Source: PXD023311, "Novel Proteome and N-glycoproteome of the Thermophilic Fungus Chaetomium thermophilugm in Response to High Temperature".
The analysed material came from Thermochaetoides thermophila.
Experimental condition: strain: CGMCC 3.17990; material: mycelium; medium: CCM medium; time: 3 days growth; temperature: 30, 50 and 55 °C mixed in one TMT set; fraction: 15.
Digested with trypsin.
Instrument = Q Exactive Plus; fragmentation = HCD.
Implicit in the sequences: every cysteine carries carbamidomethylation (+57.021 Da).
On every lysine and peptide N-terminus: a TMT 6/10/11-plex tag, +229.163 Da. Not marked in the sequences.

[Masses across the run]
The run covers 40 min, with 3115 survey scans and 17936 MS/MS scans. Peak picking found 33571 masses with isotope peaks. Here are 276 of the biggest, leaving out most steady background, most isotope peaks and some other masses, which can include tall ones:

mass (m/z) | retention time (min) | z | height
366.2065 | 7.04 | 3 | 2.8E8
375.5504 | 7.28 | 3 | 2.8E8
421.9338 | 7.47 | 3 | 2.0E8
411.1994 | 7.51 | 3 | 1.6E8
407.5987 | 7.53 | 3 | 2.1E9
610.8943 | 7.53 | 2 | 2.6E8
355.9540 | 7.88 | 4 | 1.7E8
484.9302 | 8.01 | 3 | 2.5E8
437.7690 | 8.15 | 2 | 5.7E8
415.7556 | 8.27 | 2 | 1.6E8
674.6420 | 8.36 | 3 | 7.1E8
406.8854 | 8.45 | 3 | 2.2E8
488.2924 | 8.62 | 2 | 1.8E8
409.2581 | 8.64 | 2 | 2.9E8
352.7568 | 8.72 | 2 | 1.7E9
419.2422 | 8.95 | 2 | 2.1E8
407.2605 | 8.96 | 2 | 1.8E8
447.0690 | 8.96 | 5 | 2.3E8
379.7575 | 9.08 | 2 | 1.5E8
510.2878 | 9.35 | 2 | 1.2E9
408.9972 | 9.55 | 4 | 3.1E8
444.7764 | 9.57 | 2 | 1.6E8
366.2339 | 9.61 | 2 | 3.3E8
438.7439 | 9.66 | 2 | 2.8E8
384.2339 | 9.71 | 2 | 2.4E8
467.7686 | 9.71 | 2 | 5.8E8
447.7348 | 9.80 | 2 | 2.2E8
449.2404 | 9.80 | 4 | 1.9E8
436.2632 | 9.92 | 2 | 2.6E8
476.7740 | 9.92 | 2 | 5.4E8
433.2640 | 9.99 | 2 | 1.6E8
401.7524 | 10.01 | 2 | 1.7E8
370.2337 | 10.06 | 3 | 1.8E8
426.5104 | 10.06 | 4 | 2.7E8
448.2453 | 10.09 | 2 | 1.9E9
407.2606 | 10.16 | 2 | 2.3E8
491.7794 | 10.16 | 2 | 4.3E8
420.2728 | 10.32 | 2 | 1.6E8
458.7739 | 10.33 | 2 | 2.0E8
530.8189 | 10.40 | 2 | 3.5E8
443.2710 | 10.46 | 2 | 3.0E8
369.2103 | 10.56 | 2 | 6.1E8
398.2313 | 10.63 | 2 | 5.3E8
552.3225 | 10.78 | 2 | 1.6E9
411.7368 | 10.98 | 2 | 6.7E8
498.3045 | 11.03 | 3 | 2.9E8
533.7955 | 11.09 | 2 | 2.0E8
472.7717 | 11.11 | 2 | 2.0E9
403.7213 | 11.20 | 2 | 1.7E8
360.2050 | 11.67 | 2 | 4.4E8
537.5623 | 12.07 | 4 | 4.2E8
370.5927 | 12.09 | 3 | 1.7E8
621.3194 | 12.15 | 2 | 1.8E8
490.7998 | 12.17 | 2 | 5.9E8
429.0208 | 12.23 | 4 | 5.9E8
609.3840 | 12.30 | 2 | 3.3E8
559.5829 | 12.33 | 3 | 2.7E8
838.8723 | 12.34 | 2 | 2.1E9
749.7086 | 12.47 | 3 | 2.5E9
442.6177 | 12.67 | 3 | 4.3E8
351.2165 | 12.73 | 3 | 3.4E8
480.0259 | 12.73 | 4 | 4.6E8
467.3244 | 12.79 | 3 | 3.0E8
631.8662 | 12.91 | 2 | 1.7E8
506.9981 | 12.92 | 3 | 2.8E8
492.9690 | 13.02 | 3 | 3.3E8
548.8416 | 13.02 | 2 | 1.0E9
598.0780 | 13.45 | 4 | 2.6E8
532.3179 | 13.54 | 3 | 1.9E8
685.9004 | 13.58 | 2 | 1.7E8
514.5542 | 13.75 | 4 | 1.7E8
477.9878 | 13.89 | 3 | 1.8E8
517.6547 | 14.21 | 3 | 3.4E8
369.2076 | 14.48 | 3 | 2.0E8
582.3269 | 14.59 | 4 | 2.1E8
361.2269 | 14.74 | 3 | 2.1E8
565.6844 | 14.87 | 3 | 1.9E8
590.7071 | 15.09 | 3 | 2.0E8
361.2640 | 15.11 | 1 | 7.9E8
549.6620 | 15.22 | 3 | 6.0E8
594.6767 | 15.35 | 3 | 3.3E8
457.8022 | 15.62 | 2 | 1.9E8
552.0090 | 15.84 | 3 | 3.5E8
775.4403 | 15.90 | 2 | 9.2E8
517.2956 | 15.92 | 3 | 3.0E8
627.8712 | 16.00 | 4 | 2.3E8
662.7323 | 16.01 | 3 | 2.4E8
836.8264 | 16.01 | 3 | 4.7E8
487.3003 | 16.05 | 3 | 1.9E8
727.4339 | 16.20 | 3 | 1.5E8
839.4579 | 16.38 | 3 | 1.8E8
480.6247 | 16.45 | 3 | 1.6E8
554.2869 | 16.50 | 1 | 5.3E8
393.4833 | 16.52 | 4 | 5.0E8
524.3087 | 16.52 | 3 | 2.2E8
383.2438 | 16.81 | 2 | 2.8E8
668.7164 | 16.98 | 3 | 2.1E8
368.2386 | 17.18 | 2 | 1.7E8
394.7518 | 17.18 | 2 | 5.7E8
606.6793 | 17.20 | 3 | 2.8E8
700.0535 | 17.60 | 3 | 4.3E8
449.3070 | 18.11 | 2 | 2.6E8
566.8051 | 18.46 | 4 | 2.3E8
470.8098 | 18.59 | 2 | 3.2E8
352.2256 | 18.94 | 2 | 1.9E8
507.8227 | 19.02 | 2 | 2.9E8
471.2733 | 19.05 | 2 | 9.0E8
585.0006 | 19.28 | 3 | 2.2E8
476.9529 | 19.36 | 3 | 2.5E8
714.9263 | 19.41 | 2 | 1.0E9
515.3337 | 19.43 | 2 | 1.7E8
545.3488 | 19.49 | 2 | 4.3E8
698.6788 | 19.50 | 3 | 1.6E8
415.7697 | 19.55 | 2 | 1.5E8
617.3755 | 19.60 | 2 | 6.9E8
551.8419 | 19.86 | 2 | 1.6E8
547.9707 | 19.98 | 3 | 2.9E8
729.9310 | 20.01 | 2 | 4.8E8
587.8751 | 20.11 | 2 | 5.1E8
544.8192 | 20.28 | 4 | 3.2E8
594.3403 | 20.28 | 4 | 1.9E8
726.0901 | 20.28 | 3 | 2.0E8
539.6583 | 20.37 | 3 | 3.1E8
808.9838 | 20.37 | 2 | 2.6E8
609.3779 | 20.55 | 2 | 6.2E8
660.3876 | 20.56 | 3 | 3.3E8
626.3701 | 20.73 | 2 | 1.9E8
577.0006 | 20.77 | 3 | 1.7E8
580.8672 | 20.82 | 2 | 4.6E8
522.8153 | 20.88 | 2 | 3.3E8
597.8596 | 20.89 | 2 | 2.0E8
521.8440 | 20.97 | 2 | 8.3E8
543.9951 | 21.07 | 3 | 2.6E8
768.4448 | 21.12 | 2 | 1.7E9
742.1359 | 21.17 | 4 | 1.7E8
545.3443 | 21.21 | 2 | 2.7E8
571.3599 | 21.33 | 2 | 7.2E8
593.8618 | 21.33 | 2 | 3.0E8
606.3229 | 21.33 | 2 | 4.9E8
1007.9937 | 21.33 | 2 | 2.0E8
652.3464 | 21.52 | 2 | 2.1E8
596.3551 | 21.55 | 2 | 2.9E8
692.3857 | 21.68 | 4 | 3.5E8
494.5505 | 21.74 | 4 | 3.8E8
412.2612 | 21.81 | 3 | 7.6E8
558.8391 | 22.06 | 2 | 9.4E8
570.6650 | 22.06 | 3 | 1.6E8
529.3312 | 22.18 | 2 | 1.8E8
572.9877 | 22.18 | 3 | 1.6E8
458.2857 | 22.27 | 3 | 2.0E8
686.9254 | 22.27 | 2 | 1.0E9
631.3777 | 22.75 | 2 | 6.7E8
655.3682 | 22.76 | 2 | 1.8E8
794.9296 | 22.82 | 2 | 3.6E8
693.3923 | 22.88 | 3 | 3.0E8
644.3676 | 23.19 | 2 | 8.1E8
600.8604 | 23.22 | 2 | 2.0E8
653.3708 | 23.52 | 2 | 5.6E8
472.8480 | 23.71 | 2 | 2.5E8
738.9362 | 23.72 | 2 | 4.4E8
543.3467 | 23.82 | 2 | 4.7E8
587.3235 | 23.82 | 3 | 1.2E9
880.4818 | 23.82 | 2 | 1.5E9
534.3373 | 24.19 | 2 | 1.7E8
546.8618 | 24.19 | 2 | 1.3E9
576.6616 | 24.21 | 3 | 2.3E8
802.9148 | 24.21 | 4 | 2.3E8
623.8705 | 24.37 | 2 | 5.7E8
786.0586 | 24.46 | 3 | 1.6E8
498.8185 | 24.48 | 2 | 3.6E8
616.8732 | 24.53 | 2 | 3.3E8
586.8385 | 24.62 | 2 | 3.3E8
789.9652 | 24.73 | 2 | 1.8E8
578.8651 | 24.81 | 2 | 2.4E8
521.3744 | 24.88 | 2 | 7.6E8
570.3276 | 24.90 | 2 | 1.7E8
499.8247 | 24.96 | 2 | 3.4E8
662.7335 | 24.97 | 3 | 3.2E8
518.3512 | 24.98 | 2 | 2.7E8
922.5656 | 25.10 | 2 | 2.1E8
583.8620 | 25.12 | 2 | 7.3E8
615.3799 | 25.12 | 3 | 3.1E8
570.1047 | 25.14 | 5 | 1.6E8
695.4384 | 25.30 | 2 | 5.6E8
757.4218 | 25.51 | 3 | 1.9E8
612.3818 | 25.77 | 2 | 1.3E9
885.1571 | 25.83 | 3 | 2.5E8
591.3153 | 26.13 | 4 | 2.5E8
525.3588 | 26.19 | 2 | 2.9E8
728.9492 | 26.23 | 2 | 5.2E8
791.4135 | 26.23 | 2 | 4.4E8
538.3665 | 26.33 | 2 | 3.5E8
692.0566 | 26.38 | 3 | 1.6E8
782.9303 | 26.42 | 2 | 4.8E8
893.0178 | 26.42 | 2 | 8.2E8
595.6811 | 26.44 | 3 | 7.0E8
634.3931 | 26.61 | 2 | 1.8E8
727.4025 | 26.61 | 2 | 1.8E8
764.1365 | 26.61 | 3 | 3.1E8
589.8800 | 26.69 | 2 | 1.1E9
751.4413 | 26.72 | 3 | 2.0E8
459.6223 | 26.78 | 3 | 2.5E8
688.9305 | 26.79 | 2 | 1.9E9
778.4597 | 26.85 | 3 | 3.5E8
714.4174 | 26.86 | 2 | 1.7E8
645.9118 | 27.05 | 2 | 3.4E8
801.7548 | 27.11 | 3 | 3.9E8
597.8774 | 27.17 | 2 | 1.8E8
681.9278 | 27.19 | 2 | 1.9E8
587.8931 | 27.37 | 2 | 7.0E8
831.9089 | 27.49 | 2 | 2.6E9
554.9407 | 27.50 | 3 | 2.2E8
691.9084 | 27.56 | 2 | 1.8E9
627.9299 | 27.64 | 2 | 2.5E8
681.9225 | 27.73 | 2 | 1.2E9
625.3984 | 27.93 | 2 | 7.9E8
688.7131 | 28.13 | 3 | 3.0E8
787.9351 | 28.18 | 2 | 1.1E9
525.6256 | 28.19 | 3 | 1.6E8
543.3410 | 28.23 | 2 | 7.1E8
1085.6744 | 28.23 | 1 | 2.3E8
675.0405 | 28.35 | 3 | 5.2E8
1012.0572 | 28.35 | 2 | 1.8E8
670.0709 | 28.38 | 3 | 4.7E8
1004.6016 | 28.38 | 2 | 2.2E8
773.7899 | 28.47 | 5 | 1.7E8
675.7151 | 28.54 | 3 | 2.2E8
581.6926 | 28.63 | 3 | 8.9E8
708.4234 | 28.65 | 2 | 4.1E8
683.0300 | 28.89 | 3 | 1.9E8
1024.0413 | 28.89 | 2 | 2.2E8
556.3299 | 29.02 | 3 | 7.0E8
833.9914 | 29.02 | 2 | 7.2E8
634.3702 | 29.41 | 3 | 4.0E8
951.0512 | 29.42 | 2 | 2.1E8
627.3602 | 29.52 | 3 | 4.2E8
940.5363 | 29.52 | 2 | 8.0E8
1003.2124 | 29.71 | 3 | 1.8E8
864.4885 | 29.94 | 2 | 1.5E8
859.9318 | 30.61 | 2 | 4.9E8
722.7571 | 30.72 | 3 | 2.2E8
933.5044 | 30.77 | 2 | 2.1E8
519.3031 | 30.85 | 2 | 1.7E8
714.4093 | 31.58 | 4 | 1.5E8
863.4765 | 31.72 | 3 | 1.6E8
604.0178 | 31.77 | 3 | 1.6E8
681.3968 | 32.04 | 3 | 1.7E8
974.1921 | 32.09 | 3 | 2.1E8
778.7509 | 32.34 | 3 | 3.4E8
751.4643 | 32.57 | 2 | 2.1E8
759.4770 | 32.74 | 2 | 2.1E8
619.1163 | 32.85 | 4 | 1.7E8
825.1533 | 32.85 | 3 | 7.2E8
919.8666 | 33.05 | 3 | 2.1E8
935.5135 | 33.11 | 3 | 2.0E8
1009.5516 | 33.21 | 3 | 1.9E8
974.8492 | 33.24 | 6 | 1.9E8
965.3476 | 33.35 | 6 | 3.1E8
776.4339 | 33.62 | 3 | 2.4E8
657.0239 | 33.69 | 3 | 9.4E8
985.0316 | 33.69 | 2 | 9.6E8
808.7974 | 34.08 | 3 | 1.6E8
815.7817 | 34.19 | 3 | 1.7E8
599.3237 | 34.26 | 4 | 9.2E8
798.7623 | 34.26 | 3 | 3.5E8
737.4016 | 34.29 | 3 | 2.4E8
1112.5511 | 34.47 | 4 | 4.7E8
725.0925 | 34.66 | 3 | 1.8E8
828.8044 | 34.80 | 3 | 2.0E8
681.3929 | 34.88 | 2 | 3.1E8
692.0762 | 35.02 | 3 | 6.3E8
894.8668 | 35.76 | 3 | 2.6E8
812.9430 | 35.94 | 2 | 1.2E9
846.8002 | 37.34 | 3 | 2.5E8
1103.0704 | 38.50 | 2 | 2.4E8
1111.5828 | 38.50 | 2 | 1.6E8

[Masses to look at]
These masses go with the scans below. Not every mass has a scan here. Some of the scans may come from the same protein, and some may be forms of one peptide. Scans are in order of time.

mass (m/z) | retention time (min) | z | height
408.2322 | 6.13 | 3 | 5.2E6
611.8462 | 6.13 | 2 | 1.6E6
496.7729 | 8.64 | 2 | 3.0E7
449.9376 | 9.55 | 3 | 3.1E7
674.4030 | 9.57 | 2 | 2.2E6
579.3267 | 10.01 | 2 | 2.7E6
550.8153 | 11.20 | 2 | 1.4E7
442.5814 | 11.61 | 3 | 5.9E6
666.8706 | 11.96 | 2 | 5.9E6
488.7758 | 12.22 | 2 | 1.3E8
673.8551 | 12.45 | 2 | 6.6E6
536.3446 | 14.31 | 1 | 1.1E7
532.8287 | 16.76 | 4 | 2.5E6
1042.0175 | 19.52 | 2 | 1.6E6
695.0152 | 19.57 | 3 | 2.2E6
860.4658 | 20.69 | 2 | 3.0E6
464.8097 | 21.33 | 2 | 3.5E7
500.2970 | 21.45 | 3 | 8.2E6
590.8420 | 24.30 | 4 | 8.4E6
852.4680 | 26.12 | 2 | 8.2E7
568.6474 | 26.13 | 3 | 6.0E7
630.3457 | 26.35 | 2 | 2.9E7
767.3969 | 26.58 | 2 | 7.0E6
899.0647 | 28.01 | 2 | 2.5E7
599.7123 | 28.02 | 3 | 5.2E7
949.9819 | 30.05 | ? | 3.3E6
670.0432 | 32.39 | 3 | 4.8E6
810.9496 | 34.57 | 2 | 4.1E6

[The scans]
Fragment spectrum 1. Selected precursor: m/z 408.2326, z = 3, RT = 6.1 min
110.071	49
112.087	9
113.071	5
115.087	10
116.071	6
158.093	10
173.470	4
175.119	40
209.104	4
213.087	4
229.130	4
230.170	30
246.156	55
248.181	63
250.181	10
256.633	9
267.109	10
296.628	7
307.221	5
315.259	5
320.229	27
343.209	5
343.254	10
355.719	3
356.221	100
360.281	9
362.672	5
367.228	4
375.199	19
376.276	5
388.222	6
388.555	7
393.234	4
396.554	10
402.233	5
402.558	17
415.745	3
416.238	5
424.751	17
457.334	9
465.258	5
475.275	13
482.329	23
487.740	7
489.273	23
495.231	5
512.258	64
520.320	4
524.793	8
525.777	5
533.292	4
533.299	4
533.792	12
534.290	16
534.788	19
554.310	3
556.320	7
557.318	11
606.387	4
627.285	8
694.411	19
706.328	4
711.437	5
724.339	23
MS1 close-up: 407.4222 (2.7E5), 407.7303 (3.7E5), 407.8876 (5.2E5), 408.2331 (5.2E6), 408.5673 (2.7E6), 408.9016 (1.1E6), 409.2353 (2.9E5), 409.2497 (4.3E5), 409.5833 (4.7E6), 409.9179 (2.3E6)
Candidate: LRPDHEAR (prob. 99%)
Matched peaks: 110.071: imm. H, 112.087: imm. R-17, 158.093: y1-17, 175.119: y1, 213.087: int PD, 229.130: y2-17, 230.170: cleaved tag, 246.156: y2, 250.181: b2^2, 256.633: y4^2, 267.109: int HE, 315.259: a1, 343.254: b1, 356.221: b4^2, 362.672: y6^2, 375.199: y3, 402.233: prec-18^3, 402.558: prec-17^3, 415.745: b5-18^2, 416.238: b5-17^2, 424.751: b5^2, 482.329: b2-17, 489.273: b6^2, 495.231: y4-17, 512.258: y4, 524.793: b7^2, 627.285: y5, 694.411: b4-17, 706.328: y6-18, 711.437: b4, 724.339: y6

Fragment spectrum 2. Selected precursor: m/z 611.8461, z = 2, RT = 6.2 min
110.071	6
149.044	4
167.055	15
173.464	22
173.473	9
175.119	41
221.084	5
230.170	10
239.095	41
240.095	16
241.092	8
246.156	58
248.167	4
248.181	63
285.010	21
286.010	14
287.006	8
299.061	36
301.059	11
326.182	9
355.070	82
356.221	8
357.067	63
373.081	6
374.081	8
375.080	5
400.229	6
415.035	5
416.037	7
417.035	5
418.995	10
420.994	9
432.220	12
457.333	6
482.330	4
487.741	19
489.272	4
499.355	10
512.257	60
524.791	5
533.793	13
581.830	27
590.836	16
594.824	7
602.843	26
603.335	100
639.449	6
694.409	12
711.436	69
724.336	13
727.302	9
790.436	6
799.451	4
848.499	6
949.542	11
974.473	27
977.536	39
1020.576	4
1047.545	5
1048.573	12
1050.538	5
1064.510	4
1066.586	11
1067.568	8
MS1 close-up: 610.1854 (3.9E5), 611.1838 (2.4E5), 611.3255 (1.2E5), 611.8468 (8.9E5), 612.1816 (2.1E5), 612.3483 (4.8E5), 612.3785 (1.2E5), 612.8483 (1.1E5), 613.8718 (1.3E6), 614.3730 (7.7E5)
Same neutral mass as scan 1, in a different charge state and at about the same time. Recurring here: that scan's b4, b4^2, b6^2, b7^2, y1, y2, y4 and y6.
Candidate: LRPDHEAR (prob. 95%)
Matched peaks: 110.071: imm. H, 175.119: y1, 230.170: cleaved tag, 246.156: y2, 356.221: b4^2, 482.330: b2-17, 489.272: b6^2, 499.355: b2, 512.257: y4, 524.791: b7^2, 602.843: prec-18^2, 603.335: prec-17^2, 694.409: b4-17, 711.436: b4, 724.336: y6, 848.499: b5, 949.542: a6, 977.536: b6, 1020.576: a7, 1048.573: b7

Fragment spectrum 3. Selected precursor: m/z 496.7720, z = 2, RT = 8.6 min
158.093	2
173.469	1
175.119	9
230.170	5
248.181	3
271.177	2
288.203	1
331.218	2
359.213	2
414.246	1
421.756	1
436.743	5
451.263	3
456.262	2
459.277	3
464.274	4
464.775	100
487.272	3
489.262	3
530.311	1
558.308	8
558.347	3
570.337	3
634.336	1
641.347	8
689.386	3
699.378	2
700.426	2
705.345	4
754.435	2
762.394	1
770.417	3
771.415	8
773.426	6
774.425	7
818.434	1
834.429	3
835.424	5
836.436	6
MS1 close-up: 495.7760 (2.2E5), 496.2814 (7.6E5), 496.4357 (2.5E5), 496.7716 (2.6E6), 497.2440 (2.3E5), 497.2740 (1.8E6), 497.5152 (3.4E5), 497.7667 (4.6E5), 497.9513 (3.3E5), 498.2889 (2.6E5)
Candidate: EGAAM(ox)IR (prob. 99%)
Matched peaks: 158.093: y1-17, 175.119: y1, 230.170: cleaved tag, 271.177: y2-17, 288.203: y2, 331.218: a1, 359.213: b1, 459.277: a3, 464.775: prec-64^2, 487.272: b3, 530.311: a4, 558.308: b4, 570.337: y6-64, 634.336: y6, 641.347: b5-64, 705.345: b5, 754.435: b6-64, 818.434: b6

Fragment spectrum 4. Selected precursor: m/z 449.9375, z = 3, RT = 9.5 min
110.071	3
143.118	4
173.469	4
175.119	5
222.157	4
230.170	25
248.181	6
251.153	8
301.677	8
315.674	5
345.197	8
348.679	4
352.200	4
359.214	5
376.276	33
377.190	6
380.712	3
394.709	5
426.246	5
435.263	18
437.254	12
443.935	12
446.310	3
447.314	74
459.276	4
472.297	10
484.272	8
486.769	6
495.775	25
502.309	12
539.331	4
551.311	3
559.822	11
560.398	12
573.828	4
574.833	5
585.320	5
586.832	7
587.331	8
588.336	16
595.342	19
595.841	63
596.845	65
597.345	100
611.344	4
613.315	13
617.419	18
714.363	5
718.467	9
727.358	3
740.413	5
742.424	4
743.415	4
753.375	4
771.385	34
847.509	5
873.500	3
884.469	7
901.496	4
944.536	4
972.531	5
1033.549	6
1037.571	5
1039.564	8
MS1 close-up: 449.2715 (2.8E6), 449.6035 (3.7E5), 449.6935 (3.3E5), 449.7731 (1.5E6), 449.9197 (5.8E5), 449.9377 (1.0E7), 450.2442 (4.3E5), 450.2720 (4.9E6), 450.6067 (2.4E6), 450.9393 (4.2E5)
Candidate: DRETGLAK (prob. 99%)
Matched peaks: 230.170: cleaved tag, 251.153: b2^2, 315.674: b3^2, 345.197: b1, 376.276: y1, 394.709: b5^2, 443.935: prec-18^3, 447.314: y2, 484.272: b2-17, 486.769: b7^2, 502.309: y7^2, 560.398: y3, 613.315: b3-17, 617.419: y4, 714.363: b4-17, 718.467: y5, 771.385: b5-17, 847.509: y6, 873.500: a6, 884.469: b6-17, 901.496: b6, 944.536: a7, 972.531: b7

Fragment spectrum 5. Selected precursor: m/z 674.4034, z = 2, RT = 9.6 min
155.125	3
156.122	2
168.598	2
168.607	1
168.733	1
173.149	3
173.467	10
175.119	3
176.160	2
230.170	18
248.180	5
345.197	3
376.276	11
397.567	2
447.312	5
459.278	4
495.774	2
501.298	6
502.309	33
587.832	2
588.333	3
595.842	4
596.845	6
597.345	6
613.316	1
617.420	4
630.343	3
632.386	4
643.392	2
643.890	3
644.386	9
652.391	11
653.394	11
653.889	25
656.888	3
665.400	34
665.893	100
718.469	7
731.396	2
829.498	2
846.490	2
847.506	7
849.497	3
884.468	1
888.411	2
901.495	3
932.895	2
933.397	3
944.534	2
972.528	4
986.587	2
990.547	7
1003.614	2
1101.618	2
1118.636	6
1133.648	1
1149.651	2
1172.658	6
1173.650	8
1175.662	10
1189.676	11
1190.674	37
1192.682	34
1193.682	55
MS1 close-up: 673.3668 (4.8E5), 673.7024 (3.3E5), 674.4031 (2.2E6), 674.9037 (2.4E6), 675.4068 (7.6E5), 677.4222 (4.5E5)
Same neutral mass as scan 4, at another charge and at about the same time. Recurring here: that scan's b6, b7, y1, y2, y4, y5, y6 and y7^2.
Candidate: DRETGLAK (prob. 99%)
Matched peaks: 230.170: cleaved tag, 345.197: b1, 376.276: y1, 447.312: y2, 501.298: b2, 502.309: y7^2, 613.316: b3-17, 617.420: y4, 630.343: b3, 665.400: prec-18^2, 665.893: prec-17^2, 718.469: y5, 731.396: b4, 829.498: y6-18, 847.506: y6, 884.468: b6-17, 901.495: b6, 944.534: a7, 972.528: b7, 986.587: y7-17, 1003.614: y7

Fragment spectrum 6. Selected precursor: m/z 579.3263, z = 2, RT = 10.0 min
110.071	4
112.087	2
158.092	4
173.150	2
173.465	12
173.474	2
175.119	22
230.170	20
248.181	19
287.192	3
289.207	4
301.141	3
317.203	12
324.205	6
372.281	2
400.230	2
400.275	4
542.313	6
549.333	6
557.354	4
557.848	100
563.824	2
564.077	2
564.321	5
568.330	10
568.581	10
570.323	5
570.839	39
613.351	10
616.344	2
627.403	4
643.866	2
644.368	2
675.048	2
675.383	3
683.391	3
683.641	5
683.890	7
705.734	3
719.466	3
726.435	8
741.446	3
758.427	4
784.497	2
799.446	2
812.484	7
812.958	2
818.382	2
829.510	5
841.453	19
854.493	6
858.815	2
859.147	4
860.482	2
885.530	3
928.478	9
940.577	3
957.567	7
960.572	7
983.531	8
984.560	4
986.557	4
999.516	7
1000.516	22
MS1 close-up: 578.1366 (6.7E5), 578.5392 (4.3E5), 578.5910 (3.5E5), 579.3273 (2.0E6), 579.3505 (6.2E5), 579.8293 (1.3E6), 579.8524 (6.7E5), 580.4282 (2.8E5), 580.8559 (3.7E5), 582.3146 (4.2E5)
Candidate: SPQALQER (prob. 75%); alternatively another sequence or form (prob. 25%)
Matched peaks: 112.087: imm. R-17, 158.092: y1-17, 175.119: y1, 230.170: cleaved tag, 289.207: a1, 317.203: b1, 542.313: b3, 570.323: prec-18^2, 613.351: b4, 616.344: y5, 726.435: b5, 841.453: y7, 854.493: b6, 983.531: b7

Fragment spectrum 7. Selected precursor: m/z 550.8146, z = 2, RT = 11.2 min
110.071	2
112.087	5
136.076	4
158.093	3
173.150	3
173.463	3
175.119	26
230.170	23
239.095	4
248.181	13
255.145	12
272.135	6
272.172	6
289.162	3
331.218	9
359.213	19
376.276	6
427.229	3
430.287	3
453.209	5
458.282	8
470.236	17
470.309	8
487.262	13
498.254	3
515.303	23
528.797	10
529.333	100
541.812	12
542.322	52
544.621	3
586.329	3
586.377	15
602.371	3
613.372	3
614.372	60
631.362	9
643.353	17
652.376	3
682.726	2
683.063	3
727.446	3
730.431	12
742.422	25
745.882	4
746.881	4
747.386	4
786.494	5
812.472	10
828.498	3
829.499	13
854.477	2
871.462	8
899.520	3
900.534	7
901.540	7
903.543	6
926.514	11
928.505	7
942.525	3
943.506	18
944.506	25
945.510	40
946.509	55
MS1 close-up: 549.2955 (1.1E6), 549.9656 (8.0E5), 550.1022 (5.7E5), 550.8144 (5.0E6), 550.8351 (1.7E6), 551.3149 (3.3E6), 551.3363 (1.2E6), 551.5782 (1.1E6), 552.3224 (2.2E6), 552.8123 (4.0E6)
Candidate: EVGVPTNR (prob. 99%)
Matched peaks: 112.087: imm. R-17, 158.093: y1-17, 175.119: y1, 230.170: cleaved tag, 272.135: y2-17, 289.162: y2, 331.218: a1, 359.213: b1, 430.287: a2, 458.282: b2, 470.236: y4-17, 487.262: y4, 515.303: b3, 541.812: prec-18^2, 586.329: y5, 586.377: a4, 614.372: b4, 643.353: y6, 742.422: y7, 812.472: b6, 926.514: b7

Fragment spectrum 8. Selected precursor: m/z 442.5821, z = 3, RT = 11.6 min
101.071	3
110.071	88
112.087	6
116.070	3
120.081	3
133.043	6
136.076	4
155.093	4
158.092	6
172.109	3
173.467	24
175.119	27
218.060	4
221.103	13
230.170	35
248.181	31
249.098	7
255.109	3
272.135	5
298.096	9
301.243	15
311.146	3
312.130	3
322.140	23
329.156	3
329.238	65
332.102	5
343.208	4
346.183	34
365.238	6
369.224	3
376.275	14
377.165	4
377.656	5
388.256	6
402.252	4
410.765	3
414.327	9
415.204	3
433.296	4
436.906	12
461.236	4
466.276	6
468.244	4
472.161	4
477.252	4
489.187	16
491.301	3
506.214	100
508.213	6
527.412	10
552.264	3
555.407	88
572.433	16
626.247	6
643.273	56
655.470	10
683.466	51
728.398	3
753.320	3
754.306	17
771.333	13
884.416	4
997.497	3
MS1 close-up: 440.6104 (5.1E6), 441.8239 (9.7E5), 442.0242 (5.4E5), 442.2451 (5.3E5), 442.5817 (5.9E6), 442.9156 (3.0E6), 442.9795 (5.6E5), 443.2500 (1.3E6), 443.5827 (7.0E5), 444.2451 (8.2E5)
Candidate: VLLQHCGNR (prob. 99%)
Matched peaks: 101.071: imm. Q, 110.071: imm. H, 112.087: imm. R-17, 133.043: imm. C(cam), 158.092: y1-17, 175.119: y1, 218.060: int CG, 230.170: cleaved tag, 272.135: y2-17, 298.096: int HC, 301.243: a1, 322.140: y5^2, 329.156: y3-17, 329.238: b1, 332.102: int CGN, 346.183: y3, 377.656: y6-17^2, 402.252: b5-17^2, 410.765: b5^2, 414.327: a2, 436.906: prec-17^3, 489.187: y4-17, 506.214: y4, 527.412: a3, 555.407: b3, 626.247: y5-17, 643.273: y5, 655.470: a4, 683.466: b4, 754.306: y6-17, 771.333: y6, 884.416: y7, 997.497: y8

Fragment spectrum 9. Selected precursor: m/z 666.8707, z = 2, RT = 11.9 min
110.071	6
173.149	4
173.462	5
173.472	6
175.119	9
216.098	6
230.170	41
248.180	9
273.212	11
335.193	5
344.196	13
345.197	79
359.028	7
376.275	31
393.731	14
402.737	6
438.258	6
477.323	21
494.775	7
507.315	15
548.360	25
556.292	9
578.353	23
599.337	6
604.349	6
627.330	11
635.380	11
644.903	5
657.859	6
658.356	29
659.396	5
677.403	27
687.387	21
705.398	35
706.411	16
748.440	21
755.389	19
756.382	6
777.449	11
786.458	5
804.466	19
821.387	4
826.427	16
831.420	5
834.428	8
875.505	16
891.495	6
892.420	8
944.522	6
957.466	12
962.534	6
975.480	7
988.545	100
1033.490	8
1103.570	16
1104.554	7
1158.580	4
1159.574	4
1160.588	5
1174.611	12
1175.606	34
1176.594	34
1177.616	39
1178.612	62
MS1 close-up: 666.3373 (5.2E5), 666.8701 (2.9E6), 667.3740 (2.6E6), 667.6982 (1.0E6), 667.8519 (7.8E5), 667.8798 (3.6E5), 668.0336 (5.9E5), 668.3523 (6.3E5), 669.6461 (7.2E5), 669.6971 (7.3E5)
Candidate: DPNAQAMK (prob. 99%)
Matched peaks: 230.170: cleaved tag, 345.197: b1, 376.275: y1, 494.775: y7^2, 507.315: y2, 556.292: b3, 578.353: y3, 599.337: a4, 627.330: b4, 658.356: prec-17^2, 706.411: y4, 755.389: b5, 777.449: y5, 826.427: b6, 891.495: y6, 957.466: b7, 988.545: y7

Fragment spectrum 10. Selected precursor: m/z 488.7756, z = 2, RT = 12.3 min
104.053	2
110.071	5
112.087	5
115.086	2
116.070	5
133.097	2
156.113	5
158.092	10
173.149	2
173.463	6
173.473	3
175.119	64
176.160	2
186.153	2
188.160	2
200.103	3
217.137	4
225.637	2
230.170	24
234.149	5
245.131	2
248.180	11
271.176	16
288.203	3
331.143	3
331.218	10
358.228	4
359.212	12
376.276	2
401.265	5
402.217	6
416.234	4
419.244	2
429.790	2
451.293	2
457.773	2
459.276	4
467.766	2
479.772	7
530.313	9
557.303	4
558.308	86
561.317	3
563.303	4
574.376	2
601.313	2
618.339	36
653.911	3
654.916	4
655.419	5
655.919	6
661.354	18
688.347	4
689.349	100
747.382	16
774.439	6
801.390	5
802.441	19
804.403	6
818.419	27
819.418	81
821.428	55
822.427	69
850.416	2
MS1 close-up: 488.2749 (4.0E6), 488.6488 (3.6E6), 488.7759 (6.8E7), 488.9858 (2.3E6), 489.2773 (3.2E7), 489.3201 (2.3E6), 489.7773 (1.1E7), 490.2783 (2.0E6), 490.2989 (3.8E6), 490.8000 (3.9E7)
Against scan 3, this peptide measures about 15.99 Da lighter. Recurring here: that scan's b1, b4, y1 and y2. Moved by the same mass: scan 3's b5 to 689.349, y6 to 618.339.
Candidate: EGAAMIR (prob. 98%)
Matched peaks: 104.053: imm. M, 112.087: imm. R-17, 158.092: y1-17, 175.119: y1, 200.103: int GAA, 217.137: int MI-28, 230.170: cleaved tag, 245.131: int MI, 271.176: y2-17, 288.203: y2, 331.143: int GAAM, 331.218: a1, 359.212: b1, 402.217: y3-17, 416.234: b2, 419.244: y3, 459.276: a3, 479.772: prec-18^2, 530.313: a4, 558.308: b4, 561.317: y5, 601.313: y6-17, 618.339: y6, 661.354: a5, 689.349: b5

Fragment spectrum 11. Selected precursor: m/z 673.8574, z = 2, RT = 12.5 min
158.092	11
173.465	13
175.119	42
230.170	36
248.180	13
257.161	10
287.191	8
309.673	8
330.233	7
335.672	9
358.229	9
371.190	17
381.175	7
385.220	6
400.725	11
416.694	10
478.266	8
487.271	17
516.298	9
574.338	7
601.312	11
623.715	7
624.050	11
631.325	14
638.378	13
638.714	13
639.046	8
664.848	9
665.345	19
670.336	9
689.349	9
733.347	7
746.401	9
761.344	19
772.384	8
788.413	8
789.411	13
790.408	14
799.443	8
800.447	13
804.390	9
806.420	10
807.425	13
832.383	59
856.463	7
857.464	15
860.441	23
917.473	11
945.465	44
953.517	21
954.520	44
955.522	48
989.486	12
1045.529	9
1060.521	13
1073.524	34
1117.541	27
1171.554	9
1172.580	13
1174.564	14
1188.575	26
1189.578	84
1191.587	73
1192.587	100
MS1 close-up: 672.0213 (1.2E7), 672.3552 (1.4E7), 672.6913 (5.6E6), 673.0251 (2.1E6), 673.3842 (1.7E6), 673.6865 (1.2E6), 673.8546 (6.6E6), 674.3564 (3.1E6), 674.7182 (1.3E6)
Candidate: GAENCALQVR (prob. 99%)
Matched peaks: 158.092: y1-17, 175.119: y1, 230.170: cleaved tag, 257.161: y2-17, 287.191: b1, 330.233: a2, 358.229: b2, 385.220: y3-17, 487.271: b3, 601.312: b4, 664.848: prec-18^2, 665.345: prec-17^2, 733.347: a5, 746.401: y6, 761.344: b5, 804.390: a6, 832.383: b6, 860.441: y7, 917.473: a7, 945.465: b7, 989.486: y8, 1045.529: a8, 1060.521: y9, 1073.524: b8

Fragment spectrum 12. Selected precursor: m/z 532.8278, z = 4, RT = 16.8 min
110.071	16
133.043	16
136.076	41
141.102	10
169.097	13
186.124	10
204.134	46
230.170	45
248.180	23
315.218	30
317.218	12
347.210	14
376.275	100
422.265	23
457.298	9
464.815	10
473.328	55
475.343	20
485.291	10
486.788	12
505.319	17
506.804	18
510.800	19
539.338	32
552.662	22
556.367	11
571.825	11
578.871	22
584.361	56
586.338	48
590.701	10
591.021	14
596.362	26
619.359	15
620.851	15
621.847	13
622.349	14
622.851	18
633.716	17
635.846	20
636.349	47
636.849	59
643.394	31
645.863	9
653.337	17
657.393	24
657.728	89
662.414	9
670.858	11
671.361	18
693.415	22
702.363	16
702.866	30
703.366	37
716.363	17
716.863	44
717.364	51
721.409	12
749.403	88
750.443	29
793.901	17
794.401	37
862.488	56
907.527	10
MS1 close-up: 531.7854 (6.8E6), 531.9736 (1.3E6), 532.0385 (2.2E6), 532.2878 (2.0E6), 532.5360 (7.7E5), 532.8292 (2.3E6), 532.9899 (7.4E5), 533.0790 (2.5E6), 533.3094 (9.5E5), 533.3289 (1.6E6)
Candidate: ELVKVEEVDRPK (prob. 99%)
Matched peaks: 230.170: cleaved tag, 315.218: y3^2, 376.275: y1, 422.265: y5^2, 464.815: b4^2, 473.328: y2, 486.788: y6^2, 552.662: b10^3, 578.871: b6^2, 590.701: y11^3, 643.394: b7^2, 750.443: b9^2

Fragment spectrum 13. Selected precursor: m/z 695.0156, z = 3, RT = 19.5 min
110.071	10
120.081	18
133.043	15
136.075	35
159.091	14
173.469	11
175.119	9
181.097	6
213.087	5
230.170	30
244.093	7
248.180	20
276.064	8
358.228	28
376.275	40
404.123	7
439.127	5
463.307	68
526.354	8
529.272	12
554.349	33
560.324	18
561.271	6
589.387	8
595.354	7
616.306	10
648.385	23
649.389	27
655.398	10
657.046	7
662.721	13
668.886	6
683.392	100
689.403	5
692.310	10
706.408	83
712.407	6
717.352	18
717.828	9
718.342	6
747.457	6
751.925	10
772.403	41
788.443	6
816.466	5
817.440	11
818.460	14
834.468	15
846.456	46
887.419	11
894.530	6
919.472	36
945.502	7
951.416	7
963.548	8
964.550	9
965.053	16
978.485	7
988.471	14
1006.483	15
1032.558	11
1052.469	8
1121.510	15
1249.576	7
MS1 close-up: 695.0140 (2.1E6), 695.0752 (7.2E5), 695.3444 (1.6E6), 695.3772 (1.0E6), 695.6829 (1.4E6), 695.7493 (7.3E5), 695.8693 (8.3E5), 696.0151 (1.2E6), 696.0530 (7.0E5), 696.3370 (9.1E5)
Candidate: GAPVEYCDQQGWSK (prob. 99%)
Matched peaks: 133.043: imm. C(cam), 136.075: imm. Y, 159.091: imm. W, 230.170: cleaved tag, 244.093: int DQ, 276.064: int CD, 358.228: b2, 376.275: y1, 404.123: int CDQ, 439.127: int YCD, 463.307: y2, 526.354: a4, 554.349: b4, 649.389: y3, 655.398: a5, 683.392: b5, 692.310: y9-17^2, 706.408: y4, 817.440: y5-17, 818.460: a6, 834.468: y5, 846.456: b6, 945.502: y6-17, 978.485: a7, 988.471: b7-18, 1006.483: b7, 1121.510: b8, 1249.576: b9

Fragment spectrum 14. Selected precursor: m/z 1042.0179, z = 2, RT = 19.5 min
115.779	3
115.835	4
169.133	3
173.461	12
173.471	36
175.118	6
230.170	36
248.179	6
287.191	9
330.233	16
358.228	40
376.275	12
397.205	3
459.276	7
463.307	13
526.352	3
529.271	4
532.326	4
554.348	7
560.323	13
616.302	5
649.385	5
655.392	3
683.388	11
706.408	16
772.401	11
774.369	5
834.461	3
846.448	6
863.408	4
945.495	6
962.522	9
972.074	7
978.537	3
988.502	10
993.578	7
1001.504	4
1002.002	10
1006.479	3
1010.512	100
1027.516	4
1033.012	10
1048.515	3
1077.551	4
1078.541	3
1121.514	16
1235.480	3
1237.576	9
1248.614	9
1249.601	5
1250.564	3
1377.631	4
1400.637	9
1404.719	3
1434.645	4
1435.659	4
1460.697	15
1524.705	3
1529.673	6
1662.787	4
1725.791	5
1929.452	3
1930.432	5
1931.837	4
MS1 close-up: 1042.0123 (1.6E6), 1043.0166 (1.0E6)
The same neutral mass as scan 13, in a different charge state and at about the same time. The peaks in common include that scan's b6, b7, b8, y1, y2, y3, y4 and y5.
Candidate: GAPVEYCDQQGWSK (prob. 99%)
Matched peaks: 230.170: cleaved tag, 287.191: b1, 330.233: a2, 358.228: b2, 376.275: y1, 397.205: int APVE, 463.307: y2, 526.352: a4, 554.348: b4, 649.385: y3, 655.392: a5, 683.388: b5, 706.408: y4, 834.461: y5, 846.448: b6, 863.408: y12^2, 945.495: y6-17, 962.522: y6, 1006.479: b7, 1033.012: prec-18^2, 1077.551: y7, 1121.514: b8, 1237.576: y8, 1377.631: b10, 1400.637: y9, 1434.645: b11, 1435.659: b11 isotope, 1529.673: y10, 1725.791: y12

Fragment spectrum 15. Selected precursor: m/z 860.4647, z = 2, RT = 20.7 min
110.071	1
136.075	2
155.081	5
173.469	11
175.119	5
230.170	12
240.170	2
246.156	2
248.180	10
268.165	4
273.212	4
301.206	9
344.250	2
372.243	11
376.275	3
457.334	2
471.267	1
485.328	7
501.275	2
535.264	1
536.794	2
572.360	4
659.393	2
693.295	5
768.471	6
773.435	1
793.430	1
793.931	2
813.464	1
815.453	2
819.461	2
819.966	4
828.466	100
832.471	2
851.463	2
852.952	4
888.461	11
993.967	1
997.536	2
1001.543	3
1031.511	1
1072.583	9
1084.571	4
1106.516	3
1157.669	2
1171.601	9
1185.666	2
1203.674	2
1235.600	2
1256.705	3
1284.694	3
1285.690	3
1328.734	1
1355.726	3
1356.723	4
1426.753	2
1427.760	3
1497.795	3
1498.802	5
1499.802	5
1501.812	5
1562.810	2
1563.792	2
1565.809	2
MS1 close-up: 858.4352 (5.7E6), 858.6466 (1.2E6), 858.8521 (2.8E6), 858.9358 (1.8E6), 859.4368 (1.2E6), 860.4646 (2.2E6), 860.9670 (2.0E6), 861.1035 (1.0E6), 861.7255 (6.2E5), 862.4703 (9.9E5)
Candidate: AALSSGGDLAIAAM(ox)AR (prob. 99%)
Matched peaks: 175.119: y1, 230.170: cleaved tag, 246.156: y2, 273.212: a1, 301.206: b1, 344.250: a2, 372.243: b2, 457.334: a3, 471.267: y5-64, 485.328: b3, 535.264: y5, 572.360: b4, 659.393: b5, 768.471: y8-64, 773.435: b7, 828.466: prec-64^2, 832.471: y8, 851.463: prec-18^2, 888.461: b8, 997.536: y11-64, 1001.543: b9, 1072.583: b10, 1084.571: y12-64, 1157.669: a11, 1171.601: y13-64, 1185.666: b11, 1235.600: y13, 1256.705: b12, 1284.694: y14-64, 1285.690: y14-64 isotope, 1355.726: y15-64, 1356.723: y15-64 isotope

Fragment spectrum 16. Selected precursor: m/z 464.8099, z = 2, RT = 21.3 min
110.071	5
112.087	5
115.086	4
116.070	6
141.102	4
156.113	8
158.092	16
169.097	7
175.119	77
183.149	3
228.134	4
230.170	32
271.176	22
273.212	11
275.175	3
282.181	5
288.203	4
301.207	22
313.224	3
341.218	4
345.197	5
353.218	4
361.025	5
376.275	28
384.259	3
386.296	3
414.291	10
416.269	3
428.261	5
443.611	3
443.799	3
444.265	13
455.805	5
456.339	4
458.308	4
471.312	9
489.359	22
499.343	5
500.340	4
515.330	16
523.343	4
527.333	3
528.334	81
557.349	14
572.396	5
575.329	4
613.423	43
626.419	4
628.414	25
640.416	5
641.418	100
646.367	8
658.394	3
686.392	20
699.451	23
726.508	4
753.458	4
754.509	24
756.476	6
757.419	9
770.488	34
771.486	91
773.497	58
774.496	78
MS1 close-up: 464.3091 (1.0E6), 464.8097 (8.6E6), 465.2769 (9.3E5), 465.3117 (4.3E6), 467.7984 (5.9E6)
Candidate: ALGGILR (prob. 99%)
Matched peaks: 112.087: imm. R-17, 158.092: y1-17, 175.119: y1, 228.134: int LGG, 230.170: cleaved tag, 271.176: y2-17, 273.212: a1, 288.203: y2, 301.207: b1, 341.218: int LGGI, 384.259: y3-17, 386.296: a2, 414.291: b2, 455.805: prec-18^2, 458.308: y4, 471.312: b3, 500.340: a4, 515.330: y5, 528.334: b4, 613.423: a5, 628.414: y6, 641.418: b5, 726.508: a6, 754.509: b6

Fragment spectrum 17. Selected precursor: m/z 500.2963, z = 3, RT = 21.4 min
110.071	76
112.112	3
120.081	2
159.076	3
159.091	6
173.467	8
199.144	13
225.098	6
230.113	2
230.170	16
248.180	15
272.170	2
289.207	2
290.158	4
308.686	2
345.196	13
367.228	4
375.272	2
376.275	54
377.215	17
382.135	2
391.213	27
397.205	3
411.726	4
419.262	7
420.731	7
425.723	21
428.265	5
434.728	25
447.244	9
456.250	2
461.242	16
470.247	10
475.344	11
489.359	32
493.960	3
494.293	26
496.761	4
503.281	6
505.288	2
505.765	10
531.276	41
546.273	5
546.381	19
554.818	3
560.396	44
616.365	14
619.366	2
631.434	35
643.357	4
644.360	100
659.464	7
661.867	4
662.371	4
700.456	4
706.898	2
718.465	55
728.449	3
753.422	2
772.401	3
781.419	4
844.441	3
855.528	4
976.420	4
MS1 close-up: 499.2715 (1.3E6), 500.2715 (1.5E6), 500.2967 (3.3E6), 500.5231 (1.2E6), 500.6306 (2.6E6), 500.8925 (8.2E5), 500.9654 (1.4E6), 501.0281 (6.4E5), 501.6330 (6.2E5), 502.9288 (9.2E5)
Candidate: DWLHSAAIK (prob. 99%)
Matched peaks: 110.071: imm. H, 159.076: int SA, 159.091: imm. W, 225.098: int HS, 230.113: int SAA, 230.170: cleaved tag, 345.196: b1, 376.275: y1, 391.213: b4^2, 419.262: y6-18^2, 425.723: b5-18^2, 428.265: y6^2, 434.728: b5^2, 461.242: b6-18^2, 470.247: b6^2, 489.359: y2, 494.293: prec-18^3, 496.761: b7-18^2, 503.281: a2, 505.765: b7^2, 531.276: b2, 560.396: y3, 616.365: a3, 631.434: y4, 644.360: b3, 700.456: y5-18, 718.465: y5, 753.422: a4, 781.419: b4, 855.528: y6

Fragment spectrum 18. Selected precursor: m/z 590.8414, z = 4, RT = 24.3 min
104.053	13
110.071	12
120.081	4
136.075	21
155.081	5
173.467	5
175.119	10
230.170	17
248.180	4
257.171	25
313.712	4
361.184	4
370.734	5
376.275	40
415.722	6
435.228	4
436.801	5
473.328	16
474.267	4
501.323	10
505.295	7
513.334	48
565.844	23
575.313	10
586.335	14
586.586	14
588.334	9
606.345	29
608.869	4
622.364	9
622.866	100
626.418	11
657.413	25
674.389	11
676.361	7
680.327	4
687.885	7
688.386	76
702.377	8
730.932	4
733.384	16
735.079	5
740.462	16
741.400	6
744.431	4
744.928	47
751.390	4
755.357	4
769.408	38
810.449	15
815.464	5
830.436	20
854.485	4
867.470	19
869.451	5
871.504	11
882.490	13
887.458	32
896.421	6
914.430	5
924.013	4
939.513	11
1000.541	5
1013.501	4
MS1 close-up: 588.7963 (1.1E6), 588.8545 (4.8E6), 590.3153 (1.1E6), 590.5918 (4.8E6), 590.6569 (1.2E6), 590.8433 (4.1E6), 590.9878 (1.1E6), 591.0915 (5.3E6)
Candidate: KTALEENMLMNLHK with an M+1 precursor (prob. 99%)
Matched peaks: 104.053: imm. M, 110.071: imm. H, 230.170: cleaved tag, 257.171: y2^2, 313.712: y3^2, 370.734: y4^2, 376.275: y1, 436.801: b4^2, 501.323: b5^2, 513.334: y2, 565.844: b6^2, 586.335: prec-17^4, 586.586: prec-17^4 isotope, 622.866: b7^2, 626.418: y3, 688.386: b8^2, 740.462: y4, 744.928: b9^2, 810.449: b10^2, 867.470: b11^2, 871.504: y5, 924.013: b12^2

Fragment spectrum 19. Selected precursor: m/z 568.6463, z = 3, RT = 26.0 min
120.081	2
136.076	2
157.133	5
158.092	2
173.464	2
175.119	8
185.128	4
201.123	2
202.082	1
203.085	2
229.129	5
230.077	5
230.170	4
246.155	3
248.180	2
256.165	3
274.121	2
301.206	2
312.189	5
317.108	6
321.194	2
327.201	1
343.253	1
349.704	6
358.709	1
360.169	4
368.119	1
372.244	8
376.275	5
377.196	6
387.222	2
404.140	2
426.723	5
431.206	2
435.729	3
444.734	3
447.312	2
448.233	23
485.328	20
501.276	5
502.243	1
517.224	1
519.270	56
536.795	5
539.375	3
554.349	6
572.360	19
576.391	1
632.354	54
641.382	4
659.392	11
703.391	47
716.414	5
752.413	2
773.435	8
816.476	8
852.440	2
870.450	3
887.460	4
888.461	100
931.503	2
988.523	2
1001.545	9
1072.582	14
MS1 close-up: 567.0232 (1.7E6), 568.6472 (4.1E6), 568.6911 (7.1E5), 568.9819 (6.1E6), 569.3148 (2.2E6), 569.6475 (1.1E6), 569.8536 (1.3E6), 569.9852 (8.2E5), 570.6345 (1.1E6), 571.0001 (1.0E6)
Relative to scan 15, this peptide measures about 16.00 Da lighter. Recurring here: scan 15's b4, b5, b7, b8, b9, b10, y1 and y2. Moved by the same mass: that scan's y5 to 519.270, y8 to 816.476.
Candidate: AALSSGGDLAIAAMAR (prob. 99%)
Matched peaks: 157.133: int AL-28, 158.092: y1-17, 175.119: y1, 185.128: int AL, 201.123: int LS, 202.082: int SGG, 203.085: int AM, 229.129: y2-17, 230.077: int GGD, 230.170: cleaved tag, 246.155: y2, 256.165: int AIA, 274.121: int AAM, 301.206: b1, 317.108: int SGGD, 327.201: int AIAA, 360.169: y3-17, 372.244: b2, 377.196: y3, 431.206: y4-17, 448.233: y4, 485.328: b3, 502.243: y5-17, 519.270: y5, 554.349: b4-18, 572.360: b4, 632.354: y6, 641.382: b5-18, 659.392: b5, 703.391: y7, 716.414: b6, 773.435: b7, 816.476: y8, 870.450: b8-18, 888.461: b8, 931.503: y9, 988.523: y10, 1001.545: b9, 1072.582: b10

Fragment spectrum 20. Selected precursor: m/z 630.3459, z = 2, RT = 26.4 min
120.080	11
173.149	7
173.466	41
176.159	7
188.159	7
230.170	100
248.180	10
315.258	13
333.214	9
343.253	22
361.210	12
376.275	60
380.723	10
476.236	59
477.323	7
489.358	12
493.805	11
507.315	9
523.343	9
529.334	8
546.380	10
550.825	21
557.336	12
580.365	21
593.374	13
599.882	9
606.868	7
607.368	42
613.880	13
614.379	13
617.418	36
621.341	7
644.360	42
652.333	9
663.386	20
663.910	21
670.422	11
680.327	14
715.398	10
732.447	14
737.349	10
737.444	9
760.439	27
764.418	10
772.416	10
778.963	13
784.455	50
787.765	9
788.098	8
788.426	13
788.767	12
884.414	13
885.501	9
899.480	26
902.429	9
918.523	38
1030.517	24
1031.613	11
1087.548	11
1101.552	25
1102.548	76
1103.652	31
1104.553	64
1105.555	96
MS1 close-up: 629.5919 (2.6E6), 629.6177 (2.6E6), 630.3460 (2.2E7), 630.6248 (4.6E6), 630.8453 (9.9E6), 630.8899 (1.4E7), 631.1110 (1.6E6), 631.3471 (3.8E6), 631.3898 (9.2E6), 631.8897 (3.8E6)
Candidate: MDGFGFK (prob. 99%)
Matched peaks: 120.080: imm. F, 230.170: cleaved tag, 333.214: a1, 361.210: b1, 376.275: y1, 476.236: b2, 523.343: y2, 580.365: y3, 621.341: prec-18^2, 652.333: a4, 680.327: b4, 737.349: b5, 784.455: y5, 884.414: b6, 899.480: y6
Probable second peptide in the scan: LWDAGIK, 2+, precursor 630.89. Ions: 489.358: y2, 529.334: b2, 546.380: y3, 617.418: y4, 644.360: b3, 715.398: b4, 732.447: y5, 772.416: b5, 885.501: b6, 918.523: y6

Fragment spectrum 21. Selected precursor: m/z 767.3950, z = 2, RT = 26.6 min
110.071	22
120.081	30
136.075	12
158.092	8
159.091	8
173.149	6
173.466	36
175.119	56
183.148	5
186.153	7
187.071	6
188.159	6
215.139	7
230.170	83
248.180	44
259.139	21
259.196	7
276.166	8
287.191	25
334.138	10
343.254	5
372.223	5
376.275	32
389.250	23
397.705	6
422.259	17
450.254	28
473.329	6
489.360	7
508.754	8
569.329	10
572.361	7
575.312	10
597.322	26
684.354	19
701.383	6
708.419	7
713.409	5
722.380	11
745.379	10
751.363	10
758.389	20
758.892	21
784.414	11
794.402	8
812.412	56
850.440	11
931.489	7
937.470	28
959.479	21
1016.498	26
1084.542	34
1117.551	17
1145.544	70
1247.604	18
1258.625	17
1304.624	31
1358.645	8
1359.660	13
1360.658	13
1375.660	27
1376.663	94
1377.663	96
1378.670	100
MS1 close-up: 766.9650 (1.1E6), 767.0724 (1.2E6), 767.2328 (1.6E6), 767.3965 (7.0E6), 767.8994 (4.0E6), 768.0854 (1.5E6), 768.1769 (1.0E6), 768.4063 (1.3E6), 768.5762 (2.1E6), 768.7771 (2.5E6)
Candidate: GYFSQFGEITR (prob. 99%)
Matched peaks: 120.081: imm. F, 136.075: imm. Y, 158.092: y1-17, 175.119: y1, 187.071: int GE, 215.139: int IT, 230.170: cleaved tag, 259.139: y2-17, 259.196: a1, 276.166: y2, 287.191: b1, 334.138: int FGE, 372.223: y3-17, 389.250: y3, 422.259: a2, 450.254: b2, 569.329: a3, 575.312: y5, 597.322: b3, 684.354: b4, 722.380: y6, 758.389: prec-18^2, 758.892: prec-18^2 isotope, 784.414: a5, 794.402: b5-18, 812.412: b5, 850.440: y7, 931.489: a6, 937.470: y8, 959.479: b6, 1016.498: b7, 1084.542: y9, 1117.551: a8, 1145.544: b8, 1247.604: y10, 1258.625: b9

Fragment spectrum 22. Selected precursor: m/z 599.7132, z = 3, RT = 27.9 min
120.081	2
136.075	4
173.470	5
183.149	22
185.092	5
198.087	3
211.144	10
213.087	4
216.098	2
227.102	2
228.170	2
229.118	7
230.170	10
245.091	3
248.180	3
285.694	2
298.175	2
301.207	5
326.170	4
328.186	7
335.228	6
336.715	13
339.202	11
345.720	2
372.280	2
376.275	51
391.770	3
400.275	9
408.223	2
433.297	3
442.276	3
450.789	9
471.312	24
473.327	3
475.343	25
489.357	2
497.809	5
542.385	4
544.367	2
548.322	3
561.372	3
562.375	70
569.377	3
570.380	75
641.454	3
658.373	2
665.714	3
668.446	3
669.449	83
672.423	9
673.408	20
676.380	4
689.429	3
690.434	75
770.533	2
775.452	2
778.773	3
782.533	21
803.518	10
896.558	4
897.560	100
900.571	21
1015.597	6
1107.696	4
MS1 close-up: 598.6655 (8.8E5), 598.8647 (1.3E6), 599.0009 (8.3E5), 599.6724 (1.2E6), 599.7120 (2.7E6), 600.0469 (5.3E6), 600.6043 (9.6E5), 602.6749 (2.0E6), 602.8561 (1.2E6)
Candidate: AVAVVIDPIQSVK (prob. 99%)
Matched peaks: 183.149: int PI-28, 185.092: int DP-28, 198.087: int QS-18, 211.144: int PI, 213.087: int DP, 216.098: int QS, 229.118: int ID, 230.170: cleaved tag, 301.207: b1, 326.170: int IDP, 328.186: int VID, 336.715: y4-18^2, 339.202: int PIQ, 345.720: y4^2, 372.280: a2, 376.275: y1, 400.275: b2, 442.276: y6-17^2, 450.789: y6^2, 471.312: b3, 475.343: y2, 542.385: a4, 544.367: y3-18, 562.375: y3, 570.380: b4, 641.454: a5, 669.449: b5, 672.423: y4-18, 673.408: y4-17, 690.434: y4, 782.533: b6, 803.518: y5, 897.560: b7, 900.571: y6, 1015.597: y7, 1107.696: b9

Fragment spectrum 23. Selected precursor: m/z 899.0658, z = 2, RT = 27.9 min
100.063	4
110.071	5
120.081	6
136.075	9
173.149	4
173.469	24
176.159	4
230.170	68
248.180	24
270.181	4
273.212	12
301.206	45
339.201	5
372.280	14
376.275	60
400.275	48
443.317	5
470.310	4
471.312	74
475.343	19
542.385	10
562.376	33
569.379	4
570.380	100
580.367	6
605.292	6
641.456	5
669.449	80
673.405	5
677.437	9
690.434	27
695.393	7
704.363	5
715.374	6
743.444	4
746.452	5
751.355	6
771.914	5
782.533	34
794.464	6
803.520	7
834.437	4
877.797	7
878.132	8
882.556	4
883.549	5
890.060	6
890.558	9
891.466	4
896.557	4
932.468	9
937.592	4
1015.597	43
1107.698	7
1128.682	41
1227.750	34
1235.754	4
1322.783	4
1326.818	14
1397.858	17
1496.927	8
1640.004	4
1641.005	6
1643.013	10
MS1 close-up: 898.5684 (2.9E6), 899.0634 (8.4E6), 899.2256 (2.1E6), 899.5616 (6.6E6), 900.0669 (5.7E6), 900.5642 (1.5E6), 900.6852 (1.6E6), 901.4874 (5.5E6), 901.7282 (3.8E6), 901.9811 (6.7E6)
The same neutral mass as scan 22, in a different charge state and at about the same time. Shared peaks include that scan's b6, b9, y1, y2, y3, y4, y5 and y7.
Candidate: AVAVVIDPIQSVK (prob. 99%)
Matched peaks: 230.170: cleaved tag, 270.181: int VAV, 273.212: a1, 301.206: b1, 339.201: int PIQ, 372.280: a2, 376.275: y1, 400.275: b2, 443.317: a3, 471.312: b3, 475.343: y2, 542.385: a4, 562.376: y3, 570.380: b4, 641.456: a5, 669.449: b5, 673.405: y4-17, 690.434: y4, 782.533: b6, 803.520: y5, 882.556: y6-18, 883.549: y6-17, 890.060: prec-18^2, 890.558: prec-17^2, 1015.597: y7, 1107.698: b9, 1128.682: y8, 1227.750: y9, 1235.754: b10, 1322.783: b11, 1326.818: y10, 1397.858: y11, 1496.927: y12

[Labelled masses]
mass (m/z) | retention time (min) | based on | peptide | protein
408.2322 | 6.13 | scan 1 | LRPDHEAR | Uncharacterized protein (G0SDP5)
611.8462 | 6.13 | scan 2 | LRPDHEAR | Uncharacterized protein (G0SDP5)
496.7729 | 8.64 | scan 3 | EGAAM(ox)IR | pyridoxal 5'-phosphate synthase (glutamine hydrolyzing) (G0S7V9)
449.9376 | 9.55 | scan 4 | DRETGLAK | TIF35
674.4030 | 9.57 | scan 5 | DRETGLAK | TIF35
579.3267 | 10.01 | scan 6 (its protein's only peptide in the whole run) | SPQALQER (uncertain) | Tyrosine-protein phosphatase-like protein (G0S275), if the peptide is right (rests on one peptide)
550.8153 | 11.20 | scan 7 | EVGVPTNR | Uncharacterized protein (G0SDP5)
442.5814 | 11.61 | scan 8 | VLLQHCGNR | HECT-type E3 ubiquitin transferase (G0RY44)
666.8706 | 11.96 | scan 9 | DPNAQAMK | TIF35
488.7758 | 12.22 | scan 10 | EGAAMIR | pyridoxal 5'-phosphate synthase (glutamine hydrolyzing) (G0S7V9)
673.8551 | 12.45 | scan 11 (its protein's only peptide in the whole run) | GAENCALQVR | UBX domain-containing protein 2 (G0S1C2) (rests on one peptide)
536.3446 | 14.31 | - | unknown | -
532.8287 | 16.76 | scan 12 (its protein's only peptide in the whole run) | ELVKVEEVDRPK | Large ribosomal subunit protein uL30m (G0S245) (rests on one peptide)
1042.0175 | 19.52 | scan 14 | GAPVEYCDQQGWSK | HECT-type E3 ubiquitin transferase (G0RY44)
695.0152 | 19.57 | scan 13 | GAPVEYCDQQGWSK | HECT-type E3 ubiquitin transferase (G0RY44)
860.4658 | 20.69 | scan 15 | AALSSGGDLAIAAM(ox)AR | pyridoxal 5'-phosphate synthase (glutamine hydrolyzing) (G0S7V9)
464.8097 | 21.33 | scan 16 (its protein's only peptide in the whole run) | ALGGILR | Probable 26S proteasome regulatory subunit p27 (G0SBL2) (rests on one peptide)
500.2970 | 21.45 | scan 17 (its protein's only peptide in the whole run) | DWLHSAAIK | Uncharacterized protein (G0S4S8) (rests on one peptide)
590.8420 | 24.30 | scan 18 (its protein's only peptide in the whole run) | KTALEENMLMNLHK with an M+1 precursor | 26S proteasome regulatory subunit rpn11-like protein (G0SC18) (rests on one peptide)
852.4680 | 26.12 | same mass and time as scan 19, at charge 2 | AALSSGGDLAIAAMAR | pyridoxal 5'-phosphate synthase (glutamine hydrolyzing) (G0S7V9)
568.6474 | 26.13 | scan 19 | AALSSGGDLAIAAMAR | pyridoxal 5'-phosphate synthase (glutamine hydrolyzing) (G0S7V9)
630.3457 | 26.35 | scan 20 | MDGFGFK | TIF35
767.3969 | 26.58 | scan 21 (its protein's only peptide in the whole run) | GYFSQFGEITR | Putative RNA-binding protein (G0S1H0) (rests on one peptide)
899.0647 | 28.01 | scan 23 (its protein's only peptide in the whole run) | AVAVVIDPIQSVK | 26S proteasome regulatory subunit rpn11-like protein (G0SC18) (rests on one peptide)
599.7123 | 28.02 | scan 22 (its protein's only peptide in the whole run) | AVAVVIDPIQSVK | 26S proteasome regulatory subunit rpn11-like protein (G0SC18) (rests on one peptide)
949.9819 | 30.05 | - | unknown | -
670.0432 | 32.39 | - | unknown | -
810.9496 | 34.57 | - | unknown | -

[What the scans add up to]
- Scans 1, 2 and 7: 2 peptides of Uncharacterized protein (CTHT_0052510, G0SDP5, Chaetomium thermophilum). These scans cover residues 139-146 and 244-251 of its 590 residues.
- Scans 3, 10, 15 and 19: 2 peptides of pyridoxal 5'-phosphate synthase (glutamine hydrolyzing) (CTHT_0037170, G0S7V9, Chaetomium thermophilum). These scans cover residues 151-157 and 186-201 of its 312 residues.
- Scans 4, 5, 9 and 20: 3 peptides of Eukaryotic translation initiation factor 3 subunit G (TIF35, G0S5V8, Chaetomium thermophilum). These scans cover residues 116-123, 243-250 and 270-276 of its 289 residues.
- Scans 8, 13 and 14: 2 peptides of HECT-type E3 ubiquitin transferase (CTHT_0005350, G0RY44, Chaetomium thermophilum). These scans cover residues 94-107 and 133-141 of its 4034 residues.
- Scans 18, 22 and 23: 2 peptides of 26S proteasome regulatory subunit rpn11-like protein (CTHT_0055580, G0SC18, Chaetomium thermophilum). These scans cover residues 143-155 and 212-225 of its 337 residues.